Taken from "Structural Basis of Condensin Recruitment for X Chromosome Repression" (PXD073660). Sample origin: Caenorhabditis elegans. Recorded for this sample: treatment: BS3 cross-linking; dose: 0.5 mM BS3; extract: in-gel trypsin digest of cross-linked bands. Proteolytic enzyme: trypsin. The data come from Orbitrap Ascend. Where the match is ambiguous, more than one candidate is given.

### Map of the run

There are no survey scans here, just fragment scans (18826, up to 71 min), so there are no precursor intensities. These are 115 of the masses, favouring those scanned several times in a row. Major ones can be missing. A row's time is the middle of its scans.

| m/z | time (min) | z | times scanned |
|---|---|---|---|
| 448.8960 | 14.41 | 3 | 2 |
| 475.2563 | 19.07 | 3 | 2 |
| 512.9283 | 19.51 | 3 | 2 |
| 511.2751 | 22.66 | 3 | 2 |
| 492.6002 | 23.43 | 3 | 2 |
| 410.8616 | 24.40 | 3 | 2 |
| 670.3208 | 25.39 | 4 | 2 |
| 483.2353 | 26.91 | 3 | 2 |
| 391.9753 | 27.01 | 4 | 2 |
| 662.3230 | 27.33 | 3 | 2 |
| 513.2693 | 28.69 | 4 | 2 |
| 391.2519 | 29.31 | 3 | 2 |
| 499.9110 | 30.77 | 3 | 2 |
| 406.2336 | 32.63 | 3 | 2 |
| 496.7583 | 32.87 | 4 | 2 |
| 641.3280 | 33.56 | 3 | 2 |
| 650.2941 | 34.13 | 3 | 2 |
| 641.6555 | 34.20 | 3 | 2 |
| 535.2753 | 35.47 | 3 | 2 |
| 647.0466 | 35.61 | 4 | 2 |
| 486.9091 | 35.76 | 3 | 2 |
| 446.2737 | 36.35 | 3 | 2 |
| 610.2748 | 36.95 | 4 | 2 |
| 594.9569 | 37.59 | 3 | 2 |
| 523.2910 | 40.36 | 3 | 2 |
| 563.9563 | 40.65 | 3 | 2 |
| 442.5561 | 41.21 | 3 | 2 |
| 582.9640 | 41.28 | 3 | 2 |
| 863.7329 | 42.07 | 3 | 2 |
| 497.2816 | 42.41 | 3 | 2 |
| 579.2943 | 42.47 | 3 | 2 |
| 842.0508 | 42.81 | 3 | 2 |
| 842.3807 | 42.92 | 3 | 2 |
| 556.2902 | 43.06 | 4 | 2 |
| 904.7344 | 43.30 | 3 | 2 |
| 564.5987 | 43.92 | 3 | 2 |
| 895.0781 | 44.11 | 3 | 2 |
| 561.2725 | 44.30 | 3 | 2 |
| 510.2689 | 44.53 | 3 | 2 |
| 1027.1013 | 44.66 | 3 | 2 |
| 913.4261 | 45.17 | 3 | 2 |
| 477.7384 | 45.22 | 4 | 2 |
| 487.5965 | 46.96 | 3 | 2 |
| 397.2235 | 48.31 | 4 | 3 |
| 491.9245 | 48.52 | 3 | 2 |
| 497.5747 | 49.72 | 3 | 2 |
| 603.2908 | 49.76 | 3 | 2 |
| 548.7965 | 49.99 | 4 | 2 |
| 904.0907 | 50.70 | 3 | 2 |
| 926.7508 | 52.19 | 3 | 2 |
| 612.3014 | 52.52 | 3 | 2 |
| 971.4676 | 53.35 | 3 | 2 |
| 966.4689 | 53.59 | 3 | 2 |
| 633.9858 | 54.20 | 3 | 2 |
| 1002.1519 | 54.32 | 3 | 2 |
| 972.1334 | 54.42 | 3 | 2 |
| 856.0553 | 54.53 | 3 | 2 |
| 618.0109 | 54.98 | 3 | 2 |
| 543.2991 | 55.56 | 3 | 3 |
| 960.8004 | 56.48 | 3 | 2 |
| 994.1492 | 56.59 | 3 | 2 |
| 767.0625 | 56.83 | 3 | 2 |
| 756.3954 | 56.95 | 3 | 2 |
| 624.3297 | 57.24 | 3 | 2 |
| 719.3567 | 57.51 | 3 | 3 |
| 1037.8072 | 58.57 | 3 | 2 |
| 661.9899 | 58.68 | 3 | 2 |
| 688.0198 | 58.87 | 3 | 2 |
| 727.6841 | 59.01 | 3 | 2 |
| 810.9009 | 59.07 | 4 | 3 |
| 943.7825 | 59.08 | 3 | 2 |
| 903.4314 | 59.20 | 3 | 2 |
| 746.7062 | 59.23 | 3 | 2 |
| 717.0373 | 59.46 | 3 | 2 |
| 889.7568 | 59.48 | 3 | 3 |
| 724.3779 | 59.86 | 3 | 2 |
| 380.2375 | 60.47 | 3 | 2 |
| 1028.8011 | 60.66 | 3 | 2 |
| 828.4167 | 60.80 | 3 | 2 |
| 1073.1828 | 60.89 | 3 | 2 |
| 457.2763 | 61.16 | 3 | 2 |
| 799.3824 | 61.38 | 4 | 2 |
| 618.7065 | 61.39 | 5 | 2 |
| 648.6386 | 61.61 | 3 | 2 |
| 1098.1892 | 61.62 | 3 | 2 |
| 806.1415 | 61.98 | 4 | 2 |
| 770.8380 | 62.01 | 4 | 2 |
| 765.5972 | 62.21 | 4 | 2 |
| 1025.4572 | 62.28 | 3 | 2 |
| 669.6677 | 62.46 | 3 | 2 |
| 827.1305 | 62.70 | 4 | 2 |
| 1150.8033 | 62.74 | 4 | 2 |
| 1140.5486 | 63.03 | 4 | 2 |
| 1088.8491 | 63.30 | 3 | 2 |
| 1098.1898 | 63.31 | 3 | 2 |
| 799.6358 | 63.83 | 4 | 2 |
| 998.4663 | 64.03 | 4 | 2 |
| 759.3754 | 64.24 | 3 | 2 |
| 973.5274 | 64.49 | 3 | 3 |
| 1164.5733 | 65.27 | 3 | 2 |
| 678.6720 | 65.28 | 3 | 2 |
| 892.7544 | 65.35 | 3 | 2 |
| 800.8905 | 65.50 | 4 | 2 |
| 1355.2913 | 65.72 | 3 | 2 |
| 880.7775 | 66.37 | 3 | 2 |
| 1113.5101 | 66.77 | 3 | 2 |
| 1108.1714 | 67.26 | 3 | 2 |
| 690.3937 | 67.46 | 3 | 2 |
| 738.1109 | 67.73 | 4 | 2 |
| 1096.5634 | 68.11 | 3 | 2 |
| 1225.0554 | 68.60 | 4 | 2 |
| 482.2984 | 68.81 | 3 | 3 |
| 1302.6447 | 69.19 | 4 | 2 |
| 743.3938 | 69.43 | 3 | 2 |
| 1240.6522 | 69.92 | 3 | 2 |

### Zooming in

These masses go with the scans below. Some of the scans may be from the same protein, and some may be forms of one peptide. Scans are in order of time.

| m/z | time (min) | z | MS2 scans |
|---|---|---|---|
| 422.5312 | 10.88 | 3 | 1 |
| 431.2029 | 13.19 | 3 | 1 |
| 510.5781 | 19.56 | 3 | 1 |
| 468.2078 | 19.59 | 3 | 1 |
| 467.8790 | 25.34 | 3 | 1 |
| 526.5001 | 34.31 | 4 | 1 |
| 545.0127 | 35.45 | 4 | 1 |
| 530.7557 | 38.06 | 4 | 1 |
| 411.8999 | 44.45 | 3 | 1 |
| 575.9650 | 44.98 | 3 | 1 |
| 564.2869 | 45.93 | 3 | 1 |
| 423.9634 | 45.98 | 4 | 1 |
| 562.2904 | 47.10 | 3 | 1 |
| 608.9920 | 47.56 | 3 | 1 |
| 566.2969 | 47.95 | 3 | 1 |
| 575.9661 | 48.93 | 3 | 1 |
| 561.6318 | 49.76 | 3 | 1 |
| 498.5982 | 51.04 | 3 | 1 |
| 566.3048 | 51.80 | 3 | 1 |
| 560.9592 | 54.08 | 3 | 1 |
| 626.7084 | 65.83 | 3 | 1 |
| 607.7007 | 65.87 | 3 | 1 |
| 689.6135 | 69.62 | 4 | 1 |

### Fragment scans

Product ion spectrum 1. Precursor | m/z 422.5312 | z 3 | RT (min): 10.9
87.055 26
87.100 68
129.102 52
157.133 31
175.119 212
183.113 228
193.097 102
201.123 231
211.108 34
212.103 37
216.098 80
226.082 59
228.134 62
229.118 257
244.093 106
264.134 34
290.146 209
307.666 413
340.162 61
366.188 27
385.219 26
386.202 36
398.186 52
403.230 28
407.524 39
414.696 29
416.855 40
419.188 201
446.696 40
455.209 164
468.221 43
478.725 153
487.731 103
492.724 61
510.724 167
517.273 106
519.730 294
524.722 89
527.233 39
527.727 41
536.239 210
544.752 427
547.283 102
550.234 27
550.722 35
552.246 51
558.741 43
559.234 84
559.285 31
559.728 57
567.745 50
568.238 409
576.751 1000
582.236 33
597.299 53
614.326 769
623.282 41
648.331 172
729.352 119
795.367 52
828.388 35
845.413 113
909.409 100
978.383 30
Top candidate: INENM[+15.9949]TKEDR - very high, 99%
Source protein: Condensin complex subunit capg-1 (capg-1, G5EFJ4)
Ions assigned: 87.055 = imm N; 175.119 = y1; 211.108 = b2-NH3; 216.098 = NE-CO internal; 226.082 = NE-H2O internal; 228.134 = b2; 244.093 = NE internal; 290.146 = y2; 366.188 = y6-CH4SO^2; 398.186 = y6^2; 416.855 = precursor-NH3^3; 419.188 = y3; 446.696 = y7-NH3^2; 455.209 = y7^2; 487.731 = y8-CH4SO^2; 510.724 = y8-H2O^2; 519.730 = y8^2; 544.752 = y9-CH4SO^2; 547.283 = y4; 567.745 = y9-H2O^2; 568.238 = y9-NH3^2; 576.751 = y9^2; 648.331 = y5; 795.367 = y6; 845.413 = y7-CH4SO; 909.409 = y7

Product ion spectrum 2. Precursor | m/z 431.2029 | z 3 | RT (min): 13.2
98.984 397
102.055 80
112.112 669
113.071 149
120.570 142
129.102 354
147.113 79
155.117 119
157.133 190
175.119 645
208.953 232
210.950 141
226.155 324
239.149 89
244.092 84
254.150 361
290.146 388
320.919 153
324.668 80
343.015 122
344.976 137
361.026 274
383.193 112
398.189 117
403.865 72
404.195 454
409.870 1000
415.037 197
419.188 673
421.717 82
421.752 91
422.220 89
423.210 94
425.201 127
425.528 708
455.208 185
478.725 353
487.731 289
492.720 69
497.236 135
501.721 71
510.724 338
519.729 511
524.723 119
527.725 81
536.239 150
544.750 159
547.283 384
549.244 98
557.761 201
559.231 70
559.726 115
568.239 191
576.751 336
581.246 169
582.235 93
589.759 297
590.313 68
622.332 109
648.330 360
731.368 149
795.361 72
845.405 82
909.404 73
Compared with scan 1, this peptide measures about 26.02 Da heavier. Shared peaks include that scan's y4, y5, y6, y6^2, y7, y7^2, y8^2 and y9^2. Shifted by that mass: that scan's b2 to 254.150.
Top candidate: [+26.0157]-INENM[+15.9949]TKEDR - high, 85%
Source protein: Condensin complex subunit capg-1 (capg-1, G5EFJ4)
Ions assigned: 102.055 = imm E; 112.112 = a1; 175.119 = y1; 226.155 = a2; 244.092 = NE internal; 254.150 = b2; 290.146 = y2; 324.668 = y5^2; 383.193 = b3; 398.189 = y6^2; 409.870 = precursor-CH4SO^3; 419.188 = y3; 423.210 = y7-CH4SO^2; 425.201 = precursor-H2O^3; 425.528 = precursor-NH3^3; 455.208 = y7^2; 487.731 = y8-CH4SO^2; 497.236 = b4; 510.724 = y8-H2O^2; 519.729 = y8^2; 544.750 = y9-CH4SO^2; 547.283 = y4; 568.239 = y9-NH3^2; 576.751 = y9^2; 648.330 = y5; 731.368 = y6-CH4SO; 795.361 = y6; 845.405 = y7-CH4SO; 909.404 = y7

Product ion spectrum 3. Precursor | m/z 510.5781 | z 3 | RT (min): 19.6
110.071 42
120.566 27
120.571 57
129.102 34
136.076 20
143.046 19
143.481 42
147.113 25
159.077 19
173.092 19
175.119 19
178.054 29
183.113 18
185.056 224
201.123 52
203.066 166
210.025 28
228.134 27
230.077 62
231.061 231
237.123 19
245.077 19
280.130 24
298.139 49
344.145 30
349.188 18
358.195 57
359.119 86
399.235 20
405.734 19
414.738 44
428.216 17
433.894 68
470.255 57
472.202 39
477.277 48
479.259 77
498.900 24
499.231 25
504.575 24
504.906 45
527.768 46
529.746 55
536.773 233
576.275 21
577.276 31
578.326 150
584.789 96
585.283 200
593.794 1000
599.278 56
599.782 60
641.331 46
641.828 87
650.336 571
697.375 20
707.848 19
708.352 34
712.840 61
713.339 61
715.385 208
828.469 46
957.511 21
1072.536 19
Top candidate: DDINDEIHTSSRK - very high, 99%
Source protein: Condensin complex subunit capg-1 (capg-1, G5EFJ4)
Ions assigned: 110.071 = imm H; 129.102 = y1-H2O; 147.113 = y1; 203.066 = a2; 228.134 = IN internal; 230.077 = ND internal; 231.061 = b2; 245.077 = DE internal; 344.145 = b3; 349.188 = y6-H2O^2; 358.195 = y6^2; 359.119 = NDE internal; 405.734 = y7-H2O^2; 414.738 = y7^2; 433.894 = y11^3; 470.255 = y8-H2O^2; 472.202 = INDE internal; 477.277 = y4; 479.259 = y8^2; 504.575 = precursor-H2O^3; 504.906 = precursor-NH3^3; 527.768 = y9-H2O^2; 536.773 = y9^2; 578.326 = y5; 584.789 = y10-H2O^2; 585.283 = y10-NH3^2; 593.794 = y10^2; 641.331 = y11-H2O^2; 641.828 = y11-NH3^2; 650.336 = y11^2; 697.375 = y6-H2O; 707.848 = y12^2; 715.385 = y6; 828.469 = y7; 957.511 = y8; 1072.536 = y9

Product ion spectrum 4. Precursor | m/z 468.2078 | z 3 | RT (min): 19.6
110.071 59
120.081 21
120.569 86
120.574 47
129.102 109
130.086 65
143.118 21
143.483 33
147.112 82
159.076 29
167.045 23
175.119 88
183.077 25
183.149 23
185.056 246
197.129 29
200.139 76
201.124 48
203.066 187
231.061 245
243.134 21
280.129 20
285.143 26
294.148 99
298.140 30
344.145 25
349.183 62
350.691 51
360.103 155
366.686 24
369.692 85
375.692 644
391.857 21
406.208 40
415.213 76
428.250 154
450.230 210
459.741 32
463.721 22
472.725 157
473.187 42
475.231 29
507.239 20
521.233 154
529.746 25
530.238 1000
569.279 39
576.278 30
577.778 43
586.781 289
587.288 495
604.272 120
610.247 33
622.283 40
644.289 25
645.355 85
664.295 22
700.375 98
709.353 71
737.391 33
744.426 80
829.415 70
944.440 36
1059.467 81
Against scan 3, the neutral mass is about 127.11 Da lighter. The peaks in common include scan 3's b2 and b3. Moved by the same mass, divided by the ion's charge: scan 3's y10^2 to 530.238 (y9^2 here), y11^2 to 586.781 (y10^2 here), y12^2 to 644.289 (y11^2 here).
Top candidate: DDIN[+0.9840]DEIHTSSR - very high, 99%
Source protein: Condensin complex subunit capg-1 (capg-1, G5EFJ4)
Ions assigned: 110.071 = imm H; 175.119 = y1; 203.066 = a2; 231.061 = b2; 243.134 = EI internal; 285.143 = y5-H2O^2; 294.148 = y5^2; 344.145 = b3; 349.183 = y3; 350.691 = y6^2; 360.103 = N[+0.9840]DE internal; 406.208 = y7-H2O^2; 415.213 = y7^2; 450.230 = y4; 463.721 = y8-H2O^2; 472.725 = y8^2; 473.187 = IN[+0.9840]DE internal; 521.233 = y9-H2O^2; 530.238 = y9^2; 569.279 = y5-H2O; 577.778 = y10-H2O^2; 586.781 = y10^2; 587.288 = y5; 644.289 = y11^2; 700.375 = y6; 829.415 = y7; 944.440 = y8; 1059.467 = y9

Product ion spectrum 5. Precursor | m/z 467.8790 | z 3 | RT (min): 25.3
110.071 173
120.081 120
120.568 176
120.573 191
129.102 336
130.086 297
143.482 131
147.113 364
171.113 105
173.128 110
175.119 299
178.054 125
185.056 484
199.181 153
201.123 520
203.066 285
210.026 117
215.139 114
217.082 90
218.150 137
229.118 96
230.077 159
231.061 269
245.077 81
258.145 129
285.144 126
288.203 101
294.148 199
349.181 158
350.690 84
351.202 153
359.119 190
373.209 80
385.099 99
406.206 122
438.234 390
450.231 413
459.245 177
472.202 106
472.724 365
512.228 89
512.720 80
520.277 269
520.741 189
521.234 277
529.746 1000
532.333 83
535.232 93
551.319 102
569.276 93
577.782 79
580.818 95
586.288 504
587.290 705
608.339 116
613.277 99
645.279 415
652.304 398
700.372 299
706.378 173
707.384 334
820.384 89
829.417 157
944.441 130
Relative to scan 4, this peptide measures about 0.99 Da lighter. Shared peaks include scan 4's y4, y5, y5^2, y6, y6^2, y7, y8 and y8^2. Moved by the same mass, divided by the ion's charge: that scan's y9^2 to 529.746, y10^2 to 586.288.
Top candidate: DDINDEIHTSSR - very high, 99%
Source protein: Condensin complex subunit capg-1 (capg-1, G5EFJ4)
Ions assigned: 110.071 = imm H; 175.119 = y1; 201.123 = DI-CO internal; 203.066 = a2; 217.082 = DE-CO internal; 229.118 = DI internal; 230.077 = ND internal; 231.061 = b2; 245.077 = DE internal; 285.144 = y5-H2O^2; 294.148 = y5^2; 349.181 = y3; 350.690 = y6^2; 359.119 = NDE internal; 406.206 = y7-H2O^2; 450.231 = y4; 472.202 = INDE internal; 472.724 = y8^2; 520.741 = y9-H2O^2; 521.234 = y9-NH3^2; 529.746 = y9^2; 569.276 = y5-H2O; 586.288 = y10^2; 587.290 = y5; 700.372 = y6; 829.417 = y7; 944.441 = y8

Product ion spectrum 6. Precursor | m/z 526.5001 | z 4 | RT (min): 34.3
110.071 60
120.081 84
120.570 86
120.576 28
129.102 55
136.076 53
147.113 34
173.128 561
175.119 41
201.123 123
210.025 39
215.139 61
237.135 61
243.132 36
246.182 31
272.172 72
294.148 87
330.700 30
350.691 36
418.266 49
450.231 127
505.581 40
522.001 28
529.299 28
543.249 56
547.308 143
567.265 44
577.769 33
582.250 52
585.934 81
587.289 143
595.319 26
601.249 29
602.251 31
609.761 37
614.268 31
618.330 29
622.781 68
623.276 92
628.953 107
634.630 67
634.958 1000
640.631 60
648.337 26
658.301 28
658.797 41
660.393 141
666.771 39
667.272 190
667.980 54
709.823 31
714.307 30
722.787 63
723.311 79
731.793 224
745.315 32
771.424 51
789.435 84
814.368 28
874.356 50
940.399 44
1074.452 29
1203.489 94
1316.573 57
Compared with scan 5, the neutral mass is about 701.36 Da heavier. Recurring here: that scan's y1, y4, y5, y5^2 and y6^2.
Top candidate: TVFQSRDDIN[-17.0265]DEIHTSSR - moderate, 65%
Source protein: Condensin complex subunit capg-1 (capg-1, G5EFJ4), if the peptide is right
Ions assigned: 110.071 = imm H; 120.081 = imm F; 173.128 = a2; 175.119 = y1; 201.123 = b2; 215.139 = EI-CO internal; 243.132 = EI internal; 294.148 = y5^2; 350.691 = y6^2; 450.231 = y4; 522.001 = precursor-H2O^4; 543.249 = y14^3; 577.769 = y10^2; 585.934 = y15^3; 587.289 = y5; 634.958 = y16^3; 667.980 = y17^3; 814.368 = y14^2

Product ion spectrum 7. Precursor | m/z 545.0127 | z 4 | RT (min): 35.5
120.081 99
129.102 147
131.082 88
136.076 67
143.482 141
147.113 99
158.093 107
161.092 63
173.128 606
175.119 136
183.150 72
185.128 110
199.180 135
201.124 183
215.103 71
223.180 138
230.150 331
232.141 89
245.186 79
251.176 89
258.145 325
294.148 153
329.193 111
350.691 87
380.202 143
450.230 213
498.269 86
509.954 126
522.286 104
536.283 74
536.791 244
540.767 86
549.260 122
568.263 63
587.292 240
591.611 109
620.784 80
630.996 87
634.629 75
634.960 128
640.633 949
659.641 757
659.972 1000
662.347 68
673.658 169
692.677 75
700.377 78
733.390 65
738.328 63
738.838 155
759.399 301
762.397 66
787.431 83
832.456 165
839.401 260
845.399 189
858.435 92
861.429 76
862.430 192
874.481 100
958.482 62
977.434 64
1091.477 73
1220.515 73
Top candidate: no confident match

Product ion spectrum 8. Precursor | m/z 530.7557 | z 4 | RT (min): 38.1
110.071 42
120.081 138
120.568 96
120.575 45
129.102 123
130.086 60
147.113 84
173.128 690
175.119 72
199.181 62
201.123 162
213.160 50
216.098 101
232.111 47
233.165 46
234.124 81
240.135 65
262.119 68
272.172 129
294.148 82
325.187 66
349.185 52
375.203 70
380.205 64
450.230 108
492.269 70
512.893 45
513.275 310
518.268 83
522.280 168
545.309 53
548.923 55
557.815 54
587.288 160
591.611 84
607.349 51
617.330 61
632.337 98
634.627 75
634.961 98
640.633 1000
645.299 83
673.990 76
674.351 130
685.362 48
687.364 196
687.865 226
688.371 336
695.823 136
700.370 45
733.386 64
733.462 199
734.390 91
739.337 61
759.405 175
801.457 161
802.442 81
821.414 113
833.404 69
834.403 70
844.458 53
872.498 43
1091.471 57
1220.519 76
Compared with scan 5, this peptide measures about 718.38 Da heavier. The peaks in common include that scan's y1, y3, y4, y5, y5^2 and y6.
Top candidate: TVFQSRDDINDEIHTSSR - very high, 99%
Source protein: Condensin complex subunit capg-1 (capg-1, G5EFJ4)
Ions assigned: 110.071 = imm H; 120.081 = imm F; 173.128 = a2; 175.119 = y1; 201.123 = b2; 294.148 = y5^2; 349.185 = y3; 375.203 = VFQ internal; 450.230 = y4; 548.923 = y14^3; 587.288 = y5; 591.611 = y15^3; 640.633 = y16^3; 700.370 = y6; 834.403 = b7

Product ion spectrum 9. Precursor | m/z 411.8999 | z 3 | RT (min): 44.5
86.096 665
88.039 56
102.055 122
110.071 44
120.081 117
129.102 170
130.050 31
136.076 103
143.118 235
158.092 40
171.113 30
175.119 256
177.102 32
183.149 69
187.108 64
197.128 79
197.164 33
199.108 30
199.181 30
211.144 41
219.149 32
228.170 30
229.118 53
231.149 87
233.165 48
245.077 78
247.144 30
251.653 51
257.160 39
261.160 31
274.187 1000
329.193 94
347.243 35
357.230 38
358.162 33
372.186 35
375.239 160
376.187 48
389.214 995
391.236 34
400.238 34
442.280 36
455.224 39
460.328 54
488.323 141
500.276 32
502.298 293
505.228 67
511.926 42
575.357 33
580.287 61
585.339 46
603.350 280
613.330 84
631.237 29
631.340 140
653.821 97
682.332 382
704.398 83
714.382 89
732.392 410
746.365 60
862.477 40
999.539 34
Top candidate: KVFLDEIDVR - very high, 99%
Source protein: Condensin complex subunit capg-1 (capg-1, G5EFJ4)
Ions assigned: 86.096 = imm L/I; 88.039 = imm D; 102.055 = imm E; 120.081 = imm F; 158.092 = y1-NH3; 175.119 = y1; 211.144 = b2-NH3; 219.149 = VF-CO internal; 228.170 = b2; 229.118 = LD internal; 233.165 = FL-CO internal; 245.077 = DE internal; 247.144 = VF internal; 251.653 = y4^2; 257.160 = y2-NH3; 261.160 = FL internal; 274.187 = y2; 347.243 = a3; 357.230 = b3-H2O; 358.162 = LDE internal; 372.186 = y3-NH3; 375.239 = b3; 376.187 = FLD internal; 389.214 = y3; 460.328 = a4; 488.323 = b4; 502.298 = y4; 505.228 = FLDE internal; 575.357 = a5; 585.339 = b5-H2O; 603.350 = b5; 613.330 = y5-H2O; 631.340 = y5; 704.398 = a6; 714.382 = b6-H2O; 732.392 = b6; 746.365 = y6

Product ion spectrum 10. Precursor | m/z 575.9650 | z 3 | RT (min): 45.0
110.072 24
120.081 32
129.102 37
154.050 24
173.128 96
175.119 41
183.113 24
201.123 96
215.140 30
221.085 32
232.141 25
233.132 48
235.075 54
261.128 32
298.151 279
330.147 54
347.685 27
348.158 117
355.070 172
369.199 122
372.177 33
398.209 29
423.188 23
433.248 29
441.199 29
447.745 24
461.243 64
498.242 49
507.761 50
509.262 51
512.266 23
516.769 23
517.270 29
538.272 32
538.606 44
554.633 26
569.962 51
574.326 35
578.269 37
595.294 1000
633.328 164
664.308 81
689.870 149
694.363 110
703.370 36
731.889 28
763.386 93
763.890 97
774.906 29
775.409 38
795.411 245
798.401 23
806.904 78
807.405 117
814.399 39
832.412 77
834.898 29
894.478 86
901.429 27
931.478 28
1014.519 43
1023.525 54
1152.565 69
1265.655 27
Top candidate: LSM[+15.9949]IIEEVTVPEH[+57.0215]R - moderate, 75%
Source protein: Condensin complex subunit capg-1 (capg-1, G5EFJ4), if the peptide is right
Ions assigned: 110.072 = imm H; 173.128 = a2; 175.119 = y1; 183.113 = b2-H2O; 201.123 = b2; 233.132 = M[+15.9949]I-CO internal; 235.075 = SM[+15.9949] internal; 261.128 = M[+15.9949]I internal; 298.151 = y4^2; 330.147 = b3-H2O; 347.685 = y5^2; 348.158 = b3; 369.199 = y2; 372.177 = IEE internal; 398.209 = y6^2; 433.248 = a4; 447.745 = y7^2; 461.243 = b4; 498.242 = y3; 509.262 = y12^3; 512.266 = y8^2; 538.272 = y13^3; 538.606 = y13^3 iso1; 554.633 = precursor-CH4SO^3; 569.962 = precursor-H2O^3; 574.326 = b5; 578.269 = y4-NH3; 595.294 = y4; 633.328 = y10^2; 689.870 = y11^2; 694.363 = y5; 703.370 = b6; 763.386 = y12^2; 763.890 = y12^2 iso1; 774.906 = y13-CH4SO^2; 775.409 = y13-CH4SO^2 iso1; 795.411 = y6; 806.904 = y13^2; 807.405 = y13^2 iso1; 814.399 = b7-H2O; 832.412 = b7; 894.478 = y7; 931.478 = b8; 1014.519 = b9-H2O; 1023.525 = y8; 1152.565 = y9; 1265.655 = y10

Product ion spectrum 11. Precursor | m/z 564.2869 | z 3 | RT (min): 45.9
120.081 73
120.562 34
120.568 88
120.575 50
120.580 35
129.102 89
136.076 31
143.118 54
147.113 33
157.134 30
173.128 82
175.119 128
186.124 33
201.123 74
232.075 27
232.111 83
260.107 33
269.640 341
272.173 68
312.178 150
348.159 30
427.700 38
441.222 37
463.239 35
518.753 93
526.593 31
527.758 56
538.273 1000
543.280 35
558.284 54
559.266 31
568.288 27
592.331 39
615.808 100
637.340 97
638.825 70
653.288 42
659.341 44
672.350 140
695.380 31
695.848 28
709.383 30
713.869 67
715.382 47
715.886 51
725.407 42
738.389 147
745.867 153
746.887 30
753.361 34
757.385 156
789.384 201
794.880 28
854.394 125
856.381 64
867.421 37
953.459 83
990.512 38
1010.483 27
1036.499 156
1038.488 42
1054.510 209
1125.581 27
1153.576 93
Top candidate: LSM[+15.9949]IIEEVTVPEHR, carrying a sodium ion in place of a proton (+21.982 Da) at an undetermined site - high, 90%
Source protein: Condensin complex subunit capg-1 (capg-1, G5EFJ4)
Ions assigned: 173.128 = a2; 175.119 = y1; 201.123 = b2; 269.640 = y4^2; 312.178 = y2; 348.159 = b3; 441.222 = y3; 526.593 = y13^3; 538.273 = y4; 558.284 = precursor-H2O^3; 559.266 = y9^2; 615.808 = y10^2; 637.340 = y5; 672.350 = y11^2; 713.869 = y12-CH4SO^2; 738.389 = y6; 745.867 = y12^2; 757.385 = y13-CH4SO^2; 789.384 = y13^2; 854.394 = b7; 953.459 = b8; 990.512 = b9-CH4SO; 1036.499 = b9-H2O; 1054.510 = b9; 1125.581 = a10; 1153.576 = b10

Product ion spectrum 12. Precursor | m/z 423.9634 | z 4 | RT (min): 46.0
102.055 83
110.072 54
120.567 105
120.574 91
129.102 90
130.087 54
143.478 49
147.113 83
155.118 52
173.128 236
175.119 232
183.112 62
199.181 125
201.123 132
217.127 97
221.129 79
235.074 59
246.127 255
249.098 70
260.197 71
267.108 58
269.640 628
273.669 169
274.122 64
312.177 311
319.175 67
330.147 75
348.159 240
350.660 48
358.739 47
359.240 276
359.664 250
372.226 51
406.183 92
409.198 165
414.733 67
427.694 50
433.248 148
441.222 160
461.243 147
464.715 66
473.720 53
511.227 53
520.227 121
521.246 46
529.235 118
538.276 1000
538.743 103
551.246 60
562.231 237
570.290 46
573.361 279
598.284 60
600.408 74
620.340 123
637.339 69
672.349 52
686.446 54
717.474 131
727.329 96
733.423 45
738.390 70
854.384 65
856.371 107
Compared with scan 11, the neutral mass is about 1.99 Da heavier. Recurring here: that scan's b3, y1, y2, y3, y4, y4^2, y5 and y6. Shifted by that mass: scan 11's b7 to 856.371.
Top candidate: LSM[+15.9949]IIEEVTVPEHR plus an aluminium ion in place of three protons (+23.958 Da), site not determined - high, 90%
Source protein: Condensin complex subunit capg-1 (capg-1, G5EFJ4)
Ions assigned: 102.055 = imm E; 110.072 = imm H; 173.128 = a2; 175.119 = y1; 183.112 = b2-H2O; 201.123 = b2; 235.074 = SM[+15.9949] internal; 249.098 = EH-H2O internal; 267.108 = EH internal; 269.640 = y4^2; 312.177 = y2; 319.175 = y5^2; 330.147 = b3-H2O; 348.159 = b3; 433.248 = a4; 441.222 = y3; 461.243 = b4; 521.246 = y4-NH3; 538.276 = y4; 551.246 = y9-H2O^2; 637.339 = y5; 727.329 = b6; 738.390 = y6; 856.371 = b7

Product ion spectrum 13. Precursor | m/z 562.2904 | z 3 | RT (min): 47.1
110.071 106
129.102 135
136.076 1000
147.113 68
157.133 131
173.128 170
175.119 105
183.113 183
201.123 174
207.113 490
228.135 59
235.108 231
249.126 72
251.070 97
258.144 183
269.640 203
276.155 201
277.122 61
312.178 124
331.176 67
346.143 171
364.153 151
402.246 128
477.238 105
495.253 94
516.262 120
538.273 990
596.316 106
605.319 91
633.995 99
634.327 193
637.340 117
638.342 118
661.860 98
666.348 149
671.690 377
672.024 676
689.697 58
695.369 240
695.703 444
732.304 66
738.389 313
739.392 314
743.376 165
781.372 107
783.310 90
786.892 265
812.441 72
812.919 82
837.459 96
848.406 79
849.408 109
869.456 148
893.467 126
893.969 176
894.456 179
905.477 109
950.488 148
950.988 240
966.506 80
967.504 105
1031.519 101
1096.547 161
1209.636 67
Compared with scan 11, this peptide measures about 5.99 Da lighter. The peaks in common include that scan's b2, y1, y2, y4, y4^2, y5 and y6. Shifted by that mass: scan 11's b7 to 848.406.
Top candidate: LSM[+31.9898]IIEEVTVPEHR - high, 90%
Source protein: Condensin complex subunit capg-1 (capg-1, G5EFJ4)
Ions assigned: 110.071 = imm H; 173.128 = a2; 175.119 = y1; 183.113 = b2-H2O; 201.123 = b2; 269.640 = y4^2; 312.178 = y2; 346.143 = b3-H2O; 364.153 = b3; 477.238 = b4; 538.273 = y4; 637.340 = y5; 738.389 = y6; 837.459 = y7; 848.406 = b7; 966.506 = y8

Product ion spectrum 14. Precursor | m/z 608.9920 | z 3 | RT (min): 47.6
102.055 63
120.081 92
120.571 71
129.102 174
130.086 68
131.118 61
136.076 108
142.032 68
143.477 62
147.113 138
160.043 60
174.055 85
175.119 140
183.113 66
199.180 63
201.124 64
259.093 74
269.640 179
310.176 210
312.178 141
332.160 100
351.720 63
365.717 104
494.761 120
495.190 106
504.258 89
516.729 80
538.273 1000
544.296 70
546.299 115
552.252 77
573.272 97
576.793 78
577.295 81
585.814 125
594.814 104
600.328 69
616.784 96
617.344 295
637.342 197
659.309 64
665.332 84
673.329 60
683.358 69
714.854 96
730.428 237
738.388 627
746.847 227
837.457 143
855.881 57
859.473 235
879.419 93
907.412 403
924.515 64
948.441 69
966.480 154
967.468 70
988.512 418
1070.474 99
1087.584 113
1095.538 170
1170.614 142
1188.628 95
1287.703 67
Compared with scan 12, the neutral mass is about 132.13 Da heavier. The peaks in common include that scan's y1, y2, y4, y4^2, y5 and y6. Shifted by that mass: that scan's b6 to 859.473 (b7 here), b7 to 988.512 (b8 here).
Top candidate: RLSM[+15.9949]IIEEVTVPEHR - very high, 99%
Source protein: Condensin complex subunit capg-1 (capg-1, G5EFJ4)
Ions assigned: 102.055 = imm E; 175.119 = y1; 183.113 = LS-H2O internal; 201.124 = LS internal; 259.093 = EE internal; 269.640 = y4^2; 312.178 = y2; 365.717 = b6^2; 494.761 = b8^2; 504.258 = b4; 538.273 = y4; 544.296 = b9^2; 585.814 = b10-H2O^2; 594.814 = b10^2; 617.344 = b5; 637.342 = y5; 730.428 = b6; 738.388 = y6; 837.457 = y7; 859.473 = b7; 924.515 = b8-CH4SO; 988.512 = b8; 1087.584 = b9; 1095.538 = y9; 1170.614 = b10-H2O; 1188.628 = b10; 1287.703 = b11

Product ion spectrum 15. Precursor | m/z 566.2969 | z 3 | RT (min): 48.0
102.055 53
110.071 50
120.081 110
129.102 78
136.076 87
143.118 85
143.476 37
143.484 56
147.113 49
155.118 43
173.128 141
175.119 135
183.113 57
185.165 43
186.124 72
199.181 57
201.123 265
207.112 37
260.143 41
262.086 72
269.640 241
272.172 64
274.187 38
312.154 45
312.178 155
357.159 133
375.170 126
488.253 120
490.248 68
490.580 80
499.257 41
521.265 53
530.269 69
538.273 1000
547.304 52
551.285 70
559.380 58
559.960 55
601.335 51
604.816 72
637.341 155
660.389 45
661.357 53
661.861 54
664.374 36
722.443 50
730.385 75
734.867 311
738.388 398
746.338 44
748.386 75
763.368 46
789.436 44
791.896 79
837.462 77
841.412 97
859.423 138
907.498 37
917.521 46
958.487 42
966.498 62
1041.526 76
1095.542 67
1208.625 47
Against scan 12, this peptide measures about 4.04 Da heavier. Shared peaks include scan 12's y1, y2, y4, y4^2, y5 and y6.
Top candidate: [+28.0313]-LSM[+15.9949]IIEEVTVPEHR - high, 90%
Source protein: Condensin complex subunit capg-1 (capg-1, G5EFJ4)
Ions assigned: 102.055 = imm E; 110.071 = imm H; 173.128 = VT-CO internal; 175.119 = y1; 183.113 = VT-H2O internal; 201.123 = VT internal; 269.640 = y4^2; 312.178 = y2; 538.273 = y4; 604.816 = y10^2; 637.341 = y5; 661.357 = y11^2; 661.861 = y11^2 iso1; 738.388 = y6; 837.462 = y7; 966.498 = y8; 1095.542 = y9; 1208.625 = y10

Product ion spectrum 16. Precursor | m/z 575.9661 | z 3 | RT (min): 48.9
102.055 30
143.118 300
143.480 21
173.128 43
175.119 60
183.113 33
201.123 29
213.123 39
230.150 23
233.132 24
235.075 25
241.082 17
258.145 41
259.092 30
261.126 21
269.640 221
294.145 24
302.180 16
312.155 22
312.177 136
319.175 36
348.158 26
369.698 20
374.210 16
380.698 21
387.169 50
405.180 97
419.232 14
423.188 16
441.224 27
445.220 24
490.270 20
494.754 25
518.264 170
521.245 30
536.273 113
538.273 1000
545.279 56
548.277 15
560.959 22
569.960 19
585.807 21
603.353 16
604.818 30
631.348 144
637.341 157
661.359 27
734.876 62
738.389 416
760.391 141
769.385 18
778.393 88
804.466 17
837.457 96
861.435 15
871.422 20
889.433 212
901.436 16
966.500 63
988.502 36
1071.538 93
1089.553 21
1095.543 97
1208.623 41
Against scan 15, this peptide measures about 29.01 Da heavier. Shared peaks include that scan's y5, y6, y7, y8, y9, y10, y10^2 and y11^2.
Top candidate: [+57.0215]-LSM[+15.9949]IIEEVTVPEHR - high, 85%
Source protein: Condensin complex subunit capg-1 (capg-1, G5EFJ4)
Ions assigned: 102.055 = imm E; 143.118 = a1; 173.128 = VT-CO internal; 175.119 = y1; 183.113 = VT-H2O internal; 201.123 = VT internal; 230.150 = a2; 235.075 = SM[+15.9949] internal; 241.082 = EE-H2O internal; 258.145 = b2; 259.092 = EE internal; 261.126 = y4-NH3^2; 269.640 = y4^2; 312.177 = y2; 319.175 = y5^2; 348.158 = SM[+15.9949]I internal; 369.698 = y6^2; 374.210 = M[+15.9949]II internal; 387.169 = b3-H2O; 405.180 = b3; 419.232 = y7^2; 441.224 = y3; 490.270 = a4; 518.264 = b4; 521.245 = y4-NH3; 538.273 = y4; 548.277 = y9^2; 569.960 = precursor-H2O^3; 603.353 = a5; 604.818 = y10^2; 631.348 = b5; 637.341 = y5; 661.359 = y11^2; 734.876 = y12^2; 738.389 = y6; 760.391 = b6; 769.385 = y13-H2O^2; 778.393 = y13^2; 837.457 = y7; 861.435 = a7; 871.422 = b7-H2O; 889.433 = b7; 966.500 = y8; 988.502 = b8; 1071.538 = b9-H2O; 1089.553 = b9; 1095.543 = y9; 1208.623 = y10

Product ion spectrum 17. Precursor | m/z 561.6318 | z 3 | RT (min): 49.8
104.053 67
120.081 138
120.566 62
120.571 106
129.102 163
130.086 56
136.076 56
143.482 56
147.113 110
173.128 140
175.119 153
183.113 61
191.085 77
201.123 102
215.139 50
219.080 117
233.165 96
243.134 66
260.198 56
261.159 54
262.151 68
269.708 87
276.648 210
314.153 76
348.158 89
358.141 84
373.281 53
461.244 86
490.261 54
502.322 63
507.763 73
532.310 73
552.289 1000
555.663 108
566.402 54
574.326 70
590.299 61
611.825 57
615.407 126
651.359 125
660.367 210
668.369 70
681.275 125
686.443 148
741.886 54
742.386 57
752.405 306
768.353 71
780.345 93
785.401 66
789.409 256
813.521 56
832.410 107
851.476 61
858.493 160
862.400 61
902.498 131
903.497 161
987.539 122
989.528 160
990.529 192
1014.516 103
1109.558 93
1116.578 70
Against scan 11, this peptide measures about 7.97 Da lighter. Recurring here: that scan's b2, b3 and y1. Moved by the same mass, divided by the ion's charge: that scan's y10^2 to 611.825, y11^2 to 668.369, y12^2 to 741.886, y13^2 to 785.401.
Top candidate: LSM[+15.9949]IIEEVTVPE[+14.0157]HR - high, 85%
Source protein: Condensin complex subunit capg-1 (capg-1, G5EFJ4)
Ions assigned: 104.053 = imm M; 173.128 = a2; 175.119 = y1; 183.113 = b2-H2O; 201.123 = b2; 215.139 = IE-CO internal; 243.134 = IE internal; 276.648 = y4^2; 348.158 = b3; 461.244 = b4; 552.289 = y4; 574.326 = b5; 611.825 = y10^2; 651.359 = y5; 668.369 = y11^2; 741.886 = y12^2; 742.386 = y12^2 iso1; 752.405 = y6; 785.401 = y13^2; 832.410 = b7; 851.476 = y7; 1014.516 = b9-H2O; 1109.558 = y9

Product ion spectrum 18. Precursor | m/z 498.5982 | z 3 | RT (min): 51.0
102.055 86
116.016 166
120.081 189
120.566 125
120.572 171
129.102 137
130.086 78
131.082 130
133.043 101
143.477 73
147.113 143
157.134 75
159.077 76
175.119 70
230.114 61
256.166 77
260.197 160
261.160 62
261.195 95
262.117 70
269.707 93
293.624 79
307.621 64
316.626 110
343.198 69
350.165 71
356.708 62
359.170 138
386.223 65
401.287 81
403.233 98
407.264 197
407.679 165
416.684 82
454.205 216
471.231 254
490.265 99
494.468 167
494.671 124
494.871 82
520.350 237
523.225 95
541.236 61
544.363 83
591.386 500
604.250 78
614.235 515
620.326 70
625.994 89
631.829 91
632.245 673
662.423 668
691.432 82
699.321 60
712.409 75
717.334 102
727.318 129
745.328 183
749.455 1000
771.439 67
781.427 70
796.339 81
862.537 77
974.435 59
Top candidate: EDRAC[+57.0215]ISAALFIK - very high, 99%
Source protein: Condensin complex subunit capg-1 (capg-1, G5EFJ4)
Ions assigned: 102.055 = a1; 120.081 = imm F; 129.102 = y1-H2O; 130.086 = y1-NH3; 131.082 = SA-CO internal; 133.043 = imm C(cam); 147.113 = y1; 159.077 = SA internal; 230.114 = SAA internal; 256.166 = AAL internal; 260.197 = y2; 261.160 = LF internal; 307.621 = b5-H2O^2; 316.626 = b5^2; 343.198 = ISAA internal; 403.233 = AALF internal; 407.264 = y3; 407.679 = b7-H2O^2; 416.684 = b7^2; 454.205 = b4-H2O; 520.350 = y4; 591.386 = y5; 604.250 = a5; 614.235 = b5-H2O; 632.245 = b5; 662.423 = y6; 717.334 = a6; 727.318 = b6-H2O; 745.328 = b6; 749.455 = y7; 862.537 = y8; 974.435 = b9

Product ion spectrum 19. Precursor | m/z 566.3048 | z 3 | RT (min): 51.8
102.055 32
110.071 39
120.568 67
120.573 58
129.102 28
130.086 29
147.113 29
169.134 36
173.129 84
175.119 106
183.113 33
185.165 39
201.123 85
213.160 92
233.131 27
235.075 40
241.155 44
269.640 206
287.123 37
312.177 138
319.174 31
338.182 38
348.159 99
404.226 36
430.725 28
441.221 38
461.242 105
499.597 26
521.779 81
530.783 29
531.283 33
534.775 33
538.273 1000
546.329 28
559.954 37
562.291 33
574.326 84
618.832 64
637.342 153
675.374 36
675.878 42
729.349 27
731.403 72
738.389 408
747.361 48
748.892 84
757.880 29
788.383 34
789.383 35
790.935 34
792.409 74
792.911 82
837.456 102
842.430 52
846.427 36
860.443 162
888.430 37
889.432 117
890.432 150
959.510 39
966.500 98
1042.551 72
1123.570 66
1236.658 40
The same precursor as scan 15, but 4 min later. The peaks in common include that scan's y1, y2, y4, y4^2, y5, y6, y7 and y8.
Top candidate: [+28.0313]-LSM[+15.9949]IIEEVTVPEHR - high, 90%
Source protein: Condensin complex subunit capg-1 (capg-1, G5EFJ4)
Ions assigned: 102.055 = imm E; 110.071 = imm H; 173.129 = VT-CO internal; 175.119 = y1; 183.113 = VT-H2O internal; 201.123 = VT internal; 235.075 = SM[+15.9949] internal; 269.640 = y4^2; 312.177 = y2; 319.174 = y5^2; 348.159 = SM[+15.9949]I internal; 441.221 = y3; 461.242 = SM[+15.9949]II internal; 538.273 = y4; 637.342 = y5; 731.403 = b6; 738.389 = y6; 837.456 = y7; 842.430 = b7-H2O; 860.443 = b7; 959.510 = b8; 966.500 = y8; 1042.551 = b9-H2O

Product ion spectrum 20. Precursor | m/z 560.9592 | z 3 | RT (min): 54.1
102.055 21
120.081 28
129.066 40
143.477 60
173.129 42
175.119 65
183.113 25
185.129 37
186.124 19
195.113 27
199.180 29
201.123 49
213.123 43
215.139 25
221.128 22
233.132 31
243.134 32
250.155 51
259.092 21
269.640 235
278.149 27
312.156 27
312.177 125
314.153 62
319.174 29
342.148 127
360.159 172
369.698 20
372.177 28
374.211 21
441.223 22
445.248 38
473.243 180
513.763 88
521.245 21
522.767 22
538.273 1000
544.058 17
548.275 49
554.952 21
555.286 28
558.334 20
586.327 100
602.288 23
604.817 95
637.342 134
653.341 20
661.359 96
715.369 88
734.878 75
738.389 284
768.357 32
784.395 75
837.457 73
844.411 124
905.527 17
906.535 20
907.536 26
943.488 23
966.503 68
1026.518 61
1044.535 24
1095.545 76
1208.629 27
Top candidate: [+27.9949]-LSMIIEEVTVPEHR - very low, 15% / LS[+27.9949]MIIEEVTVPEHR - very low, 15%
Source protein: Condensin complex subunit capg-1 (capg-1, G5EFJ4), if the peptide is right
Ions assigned (first sequence): 102.055 = imm E; 175.119 = y1; 201.123 = a2; 215.139 = IE-CO internal; 243.134 = IE internal; 259.092 = EE internal; 269.640 = y4^2; 312.177 = y2; 319.174 = y5^2; 342.148 = b3-H2O; 360.159 = b3; 369.698 = y6^2; 372.177 = IEE internal; 441.223 = y3; 445.248 = a4; 473.243 = b4; 521.245 = y4-NH3; 538.273 = y4; 548.275 = y9^2; 554.952 = precursor-H2O^3; 555.286 = precursor-NH3^3; 558.334 = a5; 586.327 = b5; 604.817 = y10^2; 637.342 = y5; 661.359 = y11^2; 715.369 = b6; 738.389 = y6; 837.457 = y7; 844.411 = b7; 943.488 = b8; 966.503 = y8; 1026.518 = b9-H2O; 1044.535 = b9; 1095.545 = y9; 1208.629 = y10

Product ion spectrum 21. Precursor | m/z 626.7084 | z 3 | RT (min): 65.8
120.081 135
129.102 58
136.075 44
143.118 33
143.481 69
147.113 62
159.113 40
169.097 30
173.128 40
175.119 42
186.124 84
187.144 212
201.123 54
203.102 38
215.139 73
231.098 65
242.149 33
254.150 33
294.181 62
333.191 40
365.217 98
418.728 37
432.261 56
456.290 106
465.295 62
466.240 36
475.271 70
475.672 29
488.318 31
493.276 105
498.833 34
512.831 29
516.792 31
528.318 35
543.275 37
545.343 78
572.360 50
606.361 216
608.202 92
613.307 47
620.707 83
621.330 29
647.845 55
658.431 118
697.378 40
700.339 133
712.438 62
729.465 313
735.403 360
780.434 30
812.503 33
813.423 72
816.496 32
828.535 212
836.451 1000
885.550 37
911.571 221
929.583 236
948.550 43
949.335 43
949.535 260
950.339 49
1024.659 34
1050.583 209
Top candidate: VFK[+57.0215]LIAVTITEIQAFK - moderate, 70% / [+57.0215]-VFKLIAVTITEIQAFK - very low, 15%
Source protein: Condensin complex subunit capg-1 (capg-1, G5EFJ4)
Ions assigned (first sequence): 120.081 = imm F; 129.102 = y1-H2O; 147.113 = y1; 173.128 = VT-CO internal; 187.144 = TI-CO internal; 201.123 = VT internal; 203.102 = TE-CO internal; 215.139 = TI internal; 231.098 = TE internal; 242.149 = IQ internal; 294.181 = y2; 333.191 = FK[+57.0215] internal; 365.217 = y3; 418.728 = y7^2; 432.261 = b3; 456.290 = b8-H2O^2; 465.295 = b8^2; 475.271 = y8^2; 493.276 = y4; 512.831 = b9-H2O^2; 516.792 = y9-H2O^2; 528.318 = b4-NH3; 545.343 = b4; 572.360 = b10^2; 606.361 = y5; 620.707 = precursor-H2O^3; 658.431 = b5; 712.438 = b6-NH3; 729.465 = b6; 735.403 = y6; 816.496 = y14^2; 828.535 = b7; 836.451 = y7; 911.571 = b8-H2O; 929.583 = b8; 949.535 = y8; 1024.659 = b9-H2O; 1050.583 = y9

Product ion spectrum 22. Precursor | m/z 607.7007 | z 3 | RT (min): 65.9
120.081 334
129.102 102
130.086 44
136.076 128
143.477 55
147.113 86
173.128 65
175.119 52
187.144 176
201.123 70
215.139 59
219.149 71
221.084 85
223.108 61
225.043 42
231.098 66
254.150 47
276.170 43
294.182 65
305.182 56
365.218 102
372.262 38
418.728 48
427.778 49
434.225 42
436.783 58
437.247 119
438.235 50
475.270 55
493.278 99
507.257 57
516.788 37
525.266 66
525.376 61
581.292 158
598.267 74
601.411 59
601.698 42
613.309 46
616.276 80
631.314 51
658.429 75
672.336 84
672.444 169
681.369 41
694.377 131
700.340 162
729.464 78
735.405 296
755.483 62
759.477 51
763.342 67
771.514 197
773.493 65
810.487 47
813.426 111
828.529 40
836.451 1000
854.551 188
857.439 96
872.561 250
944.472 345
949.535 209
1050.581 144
Top candidate: VFKLIAVTITEIQAFK - very high, 99%
Source protein: Condensin complex subunit capg-1 (capg-1, G5EFJ4)
Ions assigned: 120.081 = imm F; 129.102 = y1-H2O; 130.086 = y1-NH3; 147.113 = y1; 173.128 = VT-CO internal; 187.144 = TI-CO internal; 201.123 = VT internal; 215.139 = TI internal; 219.149 = a2; 231.098 = TE internal; 276.170 = y2-H2O; 294.182 = y2; 365.218 = y3; 418.728 = y7^2; 427.778 = b8-H2O^2; 436.783 = b8^2; 475.270 = y8^2; 493.278 = y4; 516.788 = y9-H2O^2; 601.411 = b5; 601.698 = precursor-H2O^3; 672.444 = b6; 735.405 = y6; 771.514 = b7; 836.451 = y7; 854.551 = b8-H2O; 872.561 = b8; 949.535 = y8; 1050.581 = y9

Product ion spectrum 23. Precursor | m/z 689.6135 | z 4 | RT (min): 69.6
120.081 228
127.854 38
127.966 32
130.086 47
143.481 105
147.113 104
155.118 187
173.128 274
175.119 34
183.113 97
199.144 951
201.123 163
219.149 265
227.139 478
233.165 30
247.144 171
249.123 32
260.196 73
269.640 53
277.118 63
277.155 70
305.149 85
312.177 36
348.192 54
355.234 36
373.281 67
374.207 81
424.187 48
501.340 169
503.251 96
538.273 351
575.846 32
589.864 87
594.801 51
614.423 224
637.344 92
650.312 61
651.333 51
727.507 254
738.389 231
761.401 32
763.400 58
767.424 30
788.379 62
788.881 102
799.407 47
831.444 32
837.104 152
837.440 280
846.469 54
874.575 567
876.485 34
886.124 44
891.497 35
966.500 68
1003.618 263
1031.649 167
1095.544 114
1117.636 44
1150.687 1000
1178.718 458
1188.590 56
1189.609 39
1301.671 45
Against scan 14, the neutral mass is about 930.47 Da heavier. Shared peaks include that scan's y1, y2, y4, y4^2, y5, y6 and y9.
Top candidate: VFLDEIDVRLSM[+15.9949]IIEEVTVPEHR - high, 90%
Source protein: Condensin complex subunit capg-1 (capg-1, G5EFJ4)
Ions assigned: 120.081 = imm F; 175.119 = y1; 219.149 = a2; 247.144 = b2; 269.640 = y4^2; 312.177 = y2; 503.251 = M[+15.9949]IIE internal; 538.273 = y4; 637.344 = y5; 738.389 = y6; 799.407 = y20^3; 837.104 = y21^3; 837.440 = y21^3 iso1; 886.124 = y22^3; 966.500 = y8; 1095.544 = y9; 1189.609 = y20-H2O^2

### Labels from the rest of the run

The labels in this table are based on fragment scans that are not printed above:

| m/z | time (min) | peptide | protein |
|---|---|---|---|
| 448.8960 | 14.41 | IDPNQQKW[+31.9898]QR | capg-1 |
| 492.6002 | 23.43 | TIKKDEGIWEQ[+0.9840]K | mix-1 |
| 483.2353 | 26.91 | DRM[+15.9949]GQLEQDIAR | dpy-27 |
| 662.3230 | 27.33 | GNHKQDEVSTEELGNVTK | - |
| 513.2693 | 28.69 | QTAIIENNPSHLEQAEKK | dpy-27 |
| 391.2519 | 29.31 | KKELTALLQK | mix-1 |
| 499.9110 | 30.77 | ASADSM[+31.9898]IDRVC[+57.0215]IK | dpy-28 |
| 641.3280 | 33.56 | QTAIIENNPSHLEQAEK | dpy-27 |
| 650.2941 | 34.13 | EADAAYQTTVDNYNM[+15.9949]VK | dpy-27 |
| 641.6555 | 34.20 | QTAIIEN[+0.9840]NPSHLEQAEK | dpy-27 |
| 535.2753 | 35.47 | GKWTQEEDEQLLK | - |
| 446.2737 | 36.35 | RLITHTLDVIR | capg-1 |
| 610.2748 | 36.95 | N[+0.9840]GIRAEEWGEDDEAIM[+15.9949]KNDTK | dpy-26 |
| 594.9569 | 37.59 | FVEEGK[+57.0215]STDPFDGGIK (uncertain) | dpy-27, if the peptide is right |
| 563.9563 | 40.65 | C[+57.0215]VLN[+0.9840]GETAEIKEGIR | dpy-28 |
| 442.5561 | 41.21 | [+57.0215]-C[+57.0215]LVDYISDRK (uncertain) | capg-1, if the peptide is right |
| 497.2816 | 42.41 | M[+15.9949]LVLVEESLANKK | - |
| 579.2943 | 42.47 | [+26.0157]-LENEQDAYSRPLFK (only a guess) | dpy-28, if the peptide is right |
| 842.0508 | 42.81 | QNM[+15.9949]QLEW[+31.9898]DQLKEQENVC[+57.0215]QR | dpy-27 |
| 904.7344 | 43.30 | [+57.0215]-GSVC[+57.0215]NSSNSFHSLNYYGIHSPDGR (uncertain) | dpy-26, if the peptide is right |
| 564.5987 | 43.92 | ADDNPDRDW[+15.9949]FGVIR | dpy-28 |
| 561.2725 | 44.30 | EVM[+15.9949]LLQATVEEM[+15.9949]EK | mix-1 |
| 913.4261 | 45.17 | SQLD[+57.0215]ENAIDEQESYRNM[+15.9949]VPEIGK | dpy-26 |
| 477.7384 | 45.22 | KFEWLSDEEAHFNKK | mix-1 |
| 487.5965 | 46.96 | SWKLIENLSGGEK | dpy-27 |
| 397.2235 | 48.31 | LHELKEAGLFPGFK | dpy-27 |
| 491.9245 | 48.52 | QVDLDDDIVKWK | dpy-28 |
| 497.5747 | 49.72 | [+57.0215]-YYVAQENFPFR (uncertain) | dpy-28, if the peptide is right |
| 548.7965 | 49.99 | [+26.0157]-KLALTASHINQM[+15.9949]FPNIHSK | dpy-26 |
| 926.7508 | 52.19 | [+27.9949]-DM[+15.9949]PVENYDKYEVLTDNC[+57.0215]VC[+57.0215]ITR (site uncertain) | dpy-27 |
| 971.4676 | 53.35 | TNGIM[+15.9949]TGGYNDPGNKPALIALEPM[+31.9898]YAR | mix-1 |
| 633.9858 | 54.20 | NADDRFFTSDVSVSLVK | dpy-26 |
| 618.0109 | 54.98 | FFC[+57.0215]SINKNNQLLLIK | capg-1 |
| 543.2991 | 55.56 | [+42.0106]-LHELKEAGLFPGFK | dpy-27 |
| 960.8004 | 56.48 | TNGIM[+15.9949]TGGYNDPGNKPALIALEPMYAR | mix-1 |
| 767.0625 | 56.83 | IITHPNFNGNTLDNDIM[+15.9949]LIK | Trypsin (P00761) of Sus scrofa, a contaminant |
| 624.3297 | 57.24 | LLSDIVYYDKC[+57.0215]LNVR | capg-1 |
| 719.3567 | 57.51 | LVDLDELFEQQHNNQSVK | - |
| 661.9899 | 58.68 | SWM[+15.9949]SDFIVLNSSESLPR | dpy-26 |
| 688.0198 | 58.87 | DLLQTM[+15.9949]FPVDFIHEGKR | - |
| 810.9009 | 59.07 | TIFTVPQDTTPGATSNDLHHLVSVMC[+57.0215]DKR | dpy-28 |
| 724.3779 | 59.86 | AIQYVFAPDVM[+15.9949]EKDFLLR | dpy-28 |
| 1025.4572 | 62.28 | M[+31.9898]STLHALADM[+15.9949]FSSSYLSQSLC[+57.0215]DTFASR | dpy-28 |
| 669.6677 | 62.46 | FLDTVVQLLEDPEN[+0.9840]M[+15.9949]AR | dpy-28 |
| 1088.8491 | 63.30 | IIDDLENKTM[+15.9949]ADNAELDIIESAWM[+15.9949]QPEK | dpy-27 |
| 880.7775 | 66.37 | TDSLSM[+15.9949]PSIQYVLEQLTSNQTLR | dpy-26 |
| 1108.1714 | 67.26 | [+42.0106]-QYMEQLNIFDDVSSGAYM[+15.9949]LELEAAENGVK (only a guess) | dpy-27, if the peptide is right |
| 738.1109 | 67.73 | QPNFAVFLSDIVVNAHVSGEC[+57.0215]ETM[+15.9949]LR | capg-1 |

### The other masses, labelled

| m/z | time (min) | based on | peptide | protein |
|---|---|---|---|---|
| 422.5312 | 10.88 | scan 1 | INENM[+15.9949]TKEDR | capg-1 |
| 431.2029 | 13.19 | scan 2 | [+26.0157]-INENM[+15.9949]TKEDR | capg-1 |
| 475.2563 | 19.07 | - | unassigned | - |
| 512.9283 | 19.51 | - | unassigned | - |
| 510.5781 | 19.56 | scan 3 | DDINDEIHTSSRK | capg-1 |
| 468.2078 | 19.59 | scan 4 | DDIN[+0.9840]DEIHTSSR | capg-1 |
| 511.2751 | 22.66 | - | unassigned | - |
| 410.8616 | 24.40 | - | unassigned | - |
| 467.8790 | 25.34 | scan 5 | DDINDEIHTSSR | capg-1 |
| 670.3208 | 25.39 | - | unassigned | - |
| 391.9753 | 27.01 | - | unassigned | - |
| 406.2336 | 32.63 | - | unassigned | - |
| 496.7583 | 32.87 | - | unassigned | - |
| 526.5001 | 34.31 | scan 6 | TVFQSRDDIN[-17.0265]DEIHTSSR (uncertain) | capg-1, if the peptide is right |
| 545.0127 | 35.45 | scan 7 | unassigned | - |
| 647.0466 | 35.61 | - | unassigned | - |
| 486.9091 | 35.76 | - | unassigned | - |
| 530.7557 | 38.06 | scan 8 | TVFQSRDDINDEIHTSSR | capg-1 |
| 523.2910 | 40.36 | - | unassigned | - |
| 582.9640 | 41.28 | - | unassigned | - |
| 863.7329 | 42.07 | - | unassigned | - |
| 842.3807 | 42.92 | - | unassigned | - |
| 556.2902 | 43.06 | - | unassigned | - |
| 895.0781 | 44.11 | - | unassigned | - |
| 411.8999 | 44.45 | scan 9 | KVFLDEIDVR | capg-1 |
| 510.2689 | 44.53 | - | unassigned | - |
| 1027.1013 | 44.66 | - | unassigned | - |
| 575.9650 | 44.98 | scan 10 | LSM[+15.9949]IIEEVTVPEH[+57.0215]R (uncertain) | capg-1, if the peptide is right |
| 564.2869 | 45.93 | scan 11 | LSM[+15.9949]IIEEVTVPEHR + a sodium ion in place of a proton (+21.982 Da) (site open) | capg-1 |
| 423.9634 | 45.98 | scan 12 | LSM[+15.9949]IIEEVTVPEHR, carrying an aluminium ion in place of three protons (+23.958 Da) at an undetermined site | capg-1 |
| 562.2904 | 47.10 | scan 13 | LSM[+31.9898]IIEEVTVPEHR | capg-1 |
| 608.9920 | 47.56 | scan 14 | RLSM[+15.9949]IIEEVTVPEHR | capg-1 |
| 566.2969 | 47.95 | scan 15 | [+28.0313]-LSM[+15.9949]IIEEVTVPEHR | capg-1 |
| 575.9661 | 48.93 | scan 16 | [+57.0215]-LSM[+15.9949]IIEEVTVPEHR | capg-1 |
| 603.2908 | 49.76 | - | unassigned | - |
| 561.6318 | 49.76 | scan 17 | LSM[+15.9949]IIEEVTVPE[+14.0157]HR | capg-1 |
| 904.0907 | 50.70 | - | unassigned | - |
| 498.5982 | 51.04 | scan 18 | EDRAC[+57.0215]ISAALFIK | capg-1 |
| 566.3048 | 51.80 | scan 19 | [+28.0313]-LSM[+15.9949]IIEEVTVPEHR | capg-1 |
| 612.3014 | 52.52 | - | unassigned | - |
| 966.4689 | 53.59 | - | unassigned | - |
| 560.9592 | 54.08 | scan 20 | [+27.9949]-LSMIIEEVTVPEHR (only a guess) | capg-1, if the peptide is right |
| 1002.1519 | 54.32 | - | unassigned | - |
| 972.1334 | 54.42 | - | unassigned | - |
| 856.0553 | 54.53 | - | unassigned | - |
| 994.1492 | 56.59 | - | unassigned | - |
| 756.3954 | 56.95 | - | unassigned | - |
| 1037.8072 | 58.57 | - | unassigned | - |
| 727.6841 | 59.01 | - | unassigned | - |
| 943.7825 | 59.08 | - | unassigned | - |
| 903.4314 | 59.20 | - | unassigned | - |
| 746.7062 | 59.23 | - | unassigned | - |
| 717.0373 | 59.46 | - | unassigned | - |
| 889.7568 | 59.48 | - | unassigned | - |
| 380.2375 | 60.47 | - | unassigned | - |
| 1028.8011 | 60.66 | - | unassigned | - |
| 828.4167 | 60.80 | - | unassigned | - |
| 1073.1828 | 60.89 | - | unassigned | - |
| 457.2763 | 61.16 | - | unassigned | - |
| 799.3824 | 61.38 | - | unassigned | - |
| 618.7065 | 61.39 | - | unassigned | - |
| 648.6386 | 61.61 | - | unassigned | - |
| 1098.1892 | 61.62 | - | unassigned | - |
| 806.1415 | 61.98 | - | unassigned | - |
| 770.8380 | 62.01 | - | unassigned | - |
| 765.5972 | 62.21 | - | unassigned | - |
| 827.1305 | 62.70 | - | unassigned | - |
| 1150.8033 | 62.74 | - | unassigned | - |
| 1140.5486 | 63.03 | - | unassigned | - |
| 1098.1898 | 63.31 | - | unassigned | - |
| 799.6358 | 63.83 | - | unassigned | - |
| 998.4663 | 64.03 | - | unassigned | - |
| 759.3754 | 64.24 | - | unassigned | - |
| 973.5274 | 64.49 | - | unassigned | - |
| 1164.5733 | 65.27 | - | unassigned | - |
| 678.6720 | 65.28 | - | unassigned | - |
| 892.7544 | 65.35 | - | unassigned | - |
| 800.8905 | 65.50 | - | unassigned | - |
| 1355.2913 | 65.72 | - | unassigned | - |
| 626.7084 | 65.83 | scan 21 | VFK[+57.0215]LIAVTITEIQAFK (site uncertain) | capg-1 |
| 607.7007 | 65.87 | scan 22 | VFKLIAVTITEIQAFK | capg-1 |
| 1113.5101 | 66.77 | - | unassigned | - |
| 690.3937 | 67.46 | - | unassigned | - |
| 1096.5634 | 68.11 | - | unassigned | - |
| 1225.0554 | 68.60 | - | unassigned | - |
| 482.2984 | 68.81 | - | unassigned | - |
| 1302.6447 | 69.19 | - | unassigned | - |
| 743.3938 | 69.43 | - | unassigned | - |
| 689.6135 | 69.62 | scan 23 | VFLDEIDVRLSM[+15.9949]IIEEVTVPEHR | capg-1 |
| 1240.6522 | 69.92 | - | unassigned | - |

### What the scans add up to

- Scans 1, 2, 3, 4, 5, 8, 9, 11, 12, 13, 14, 15, 16, 17, 18, 19, 21, 22 and 23: 10 peptides of Condensin complex subunit capg-1 (capg-1, G5EFJ4). These scans cover residues 64-83, 92-110, 130-153 and 156-171 of its 1153 residues. Scans 6, 10 and 20 may belong here too.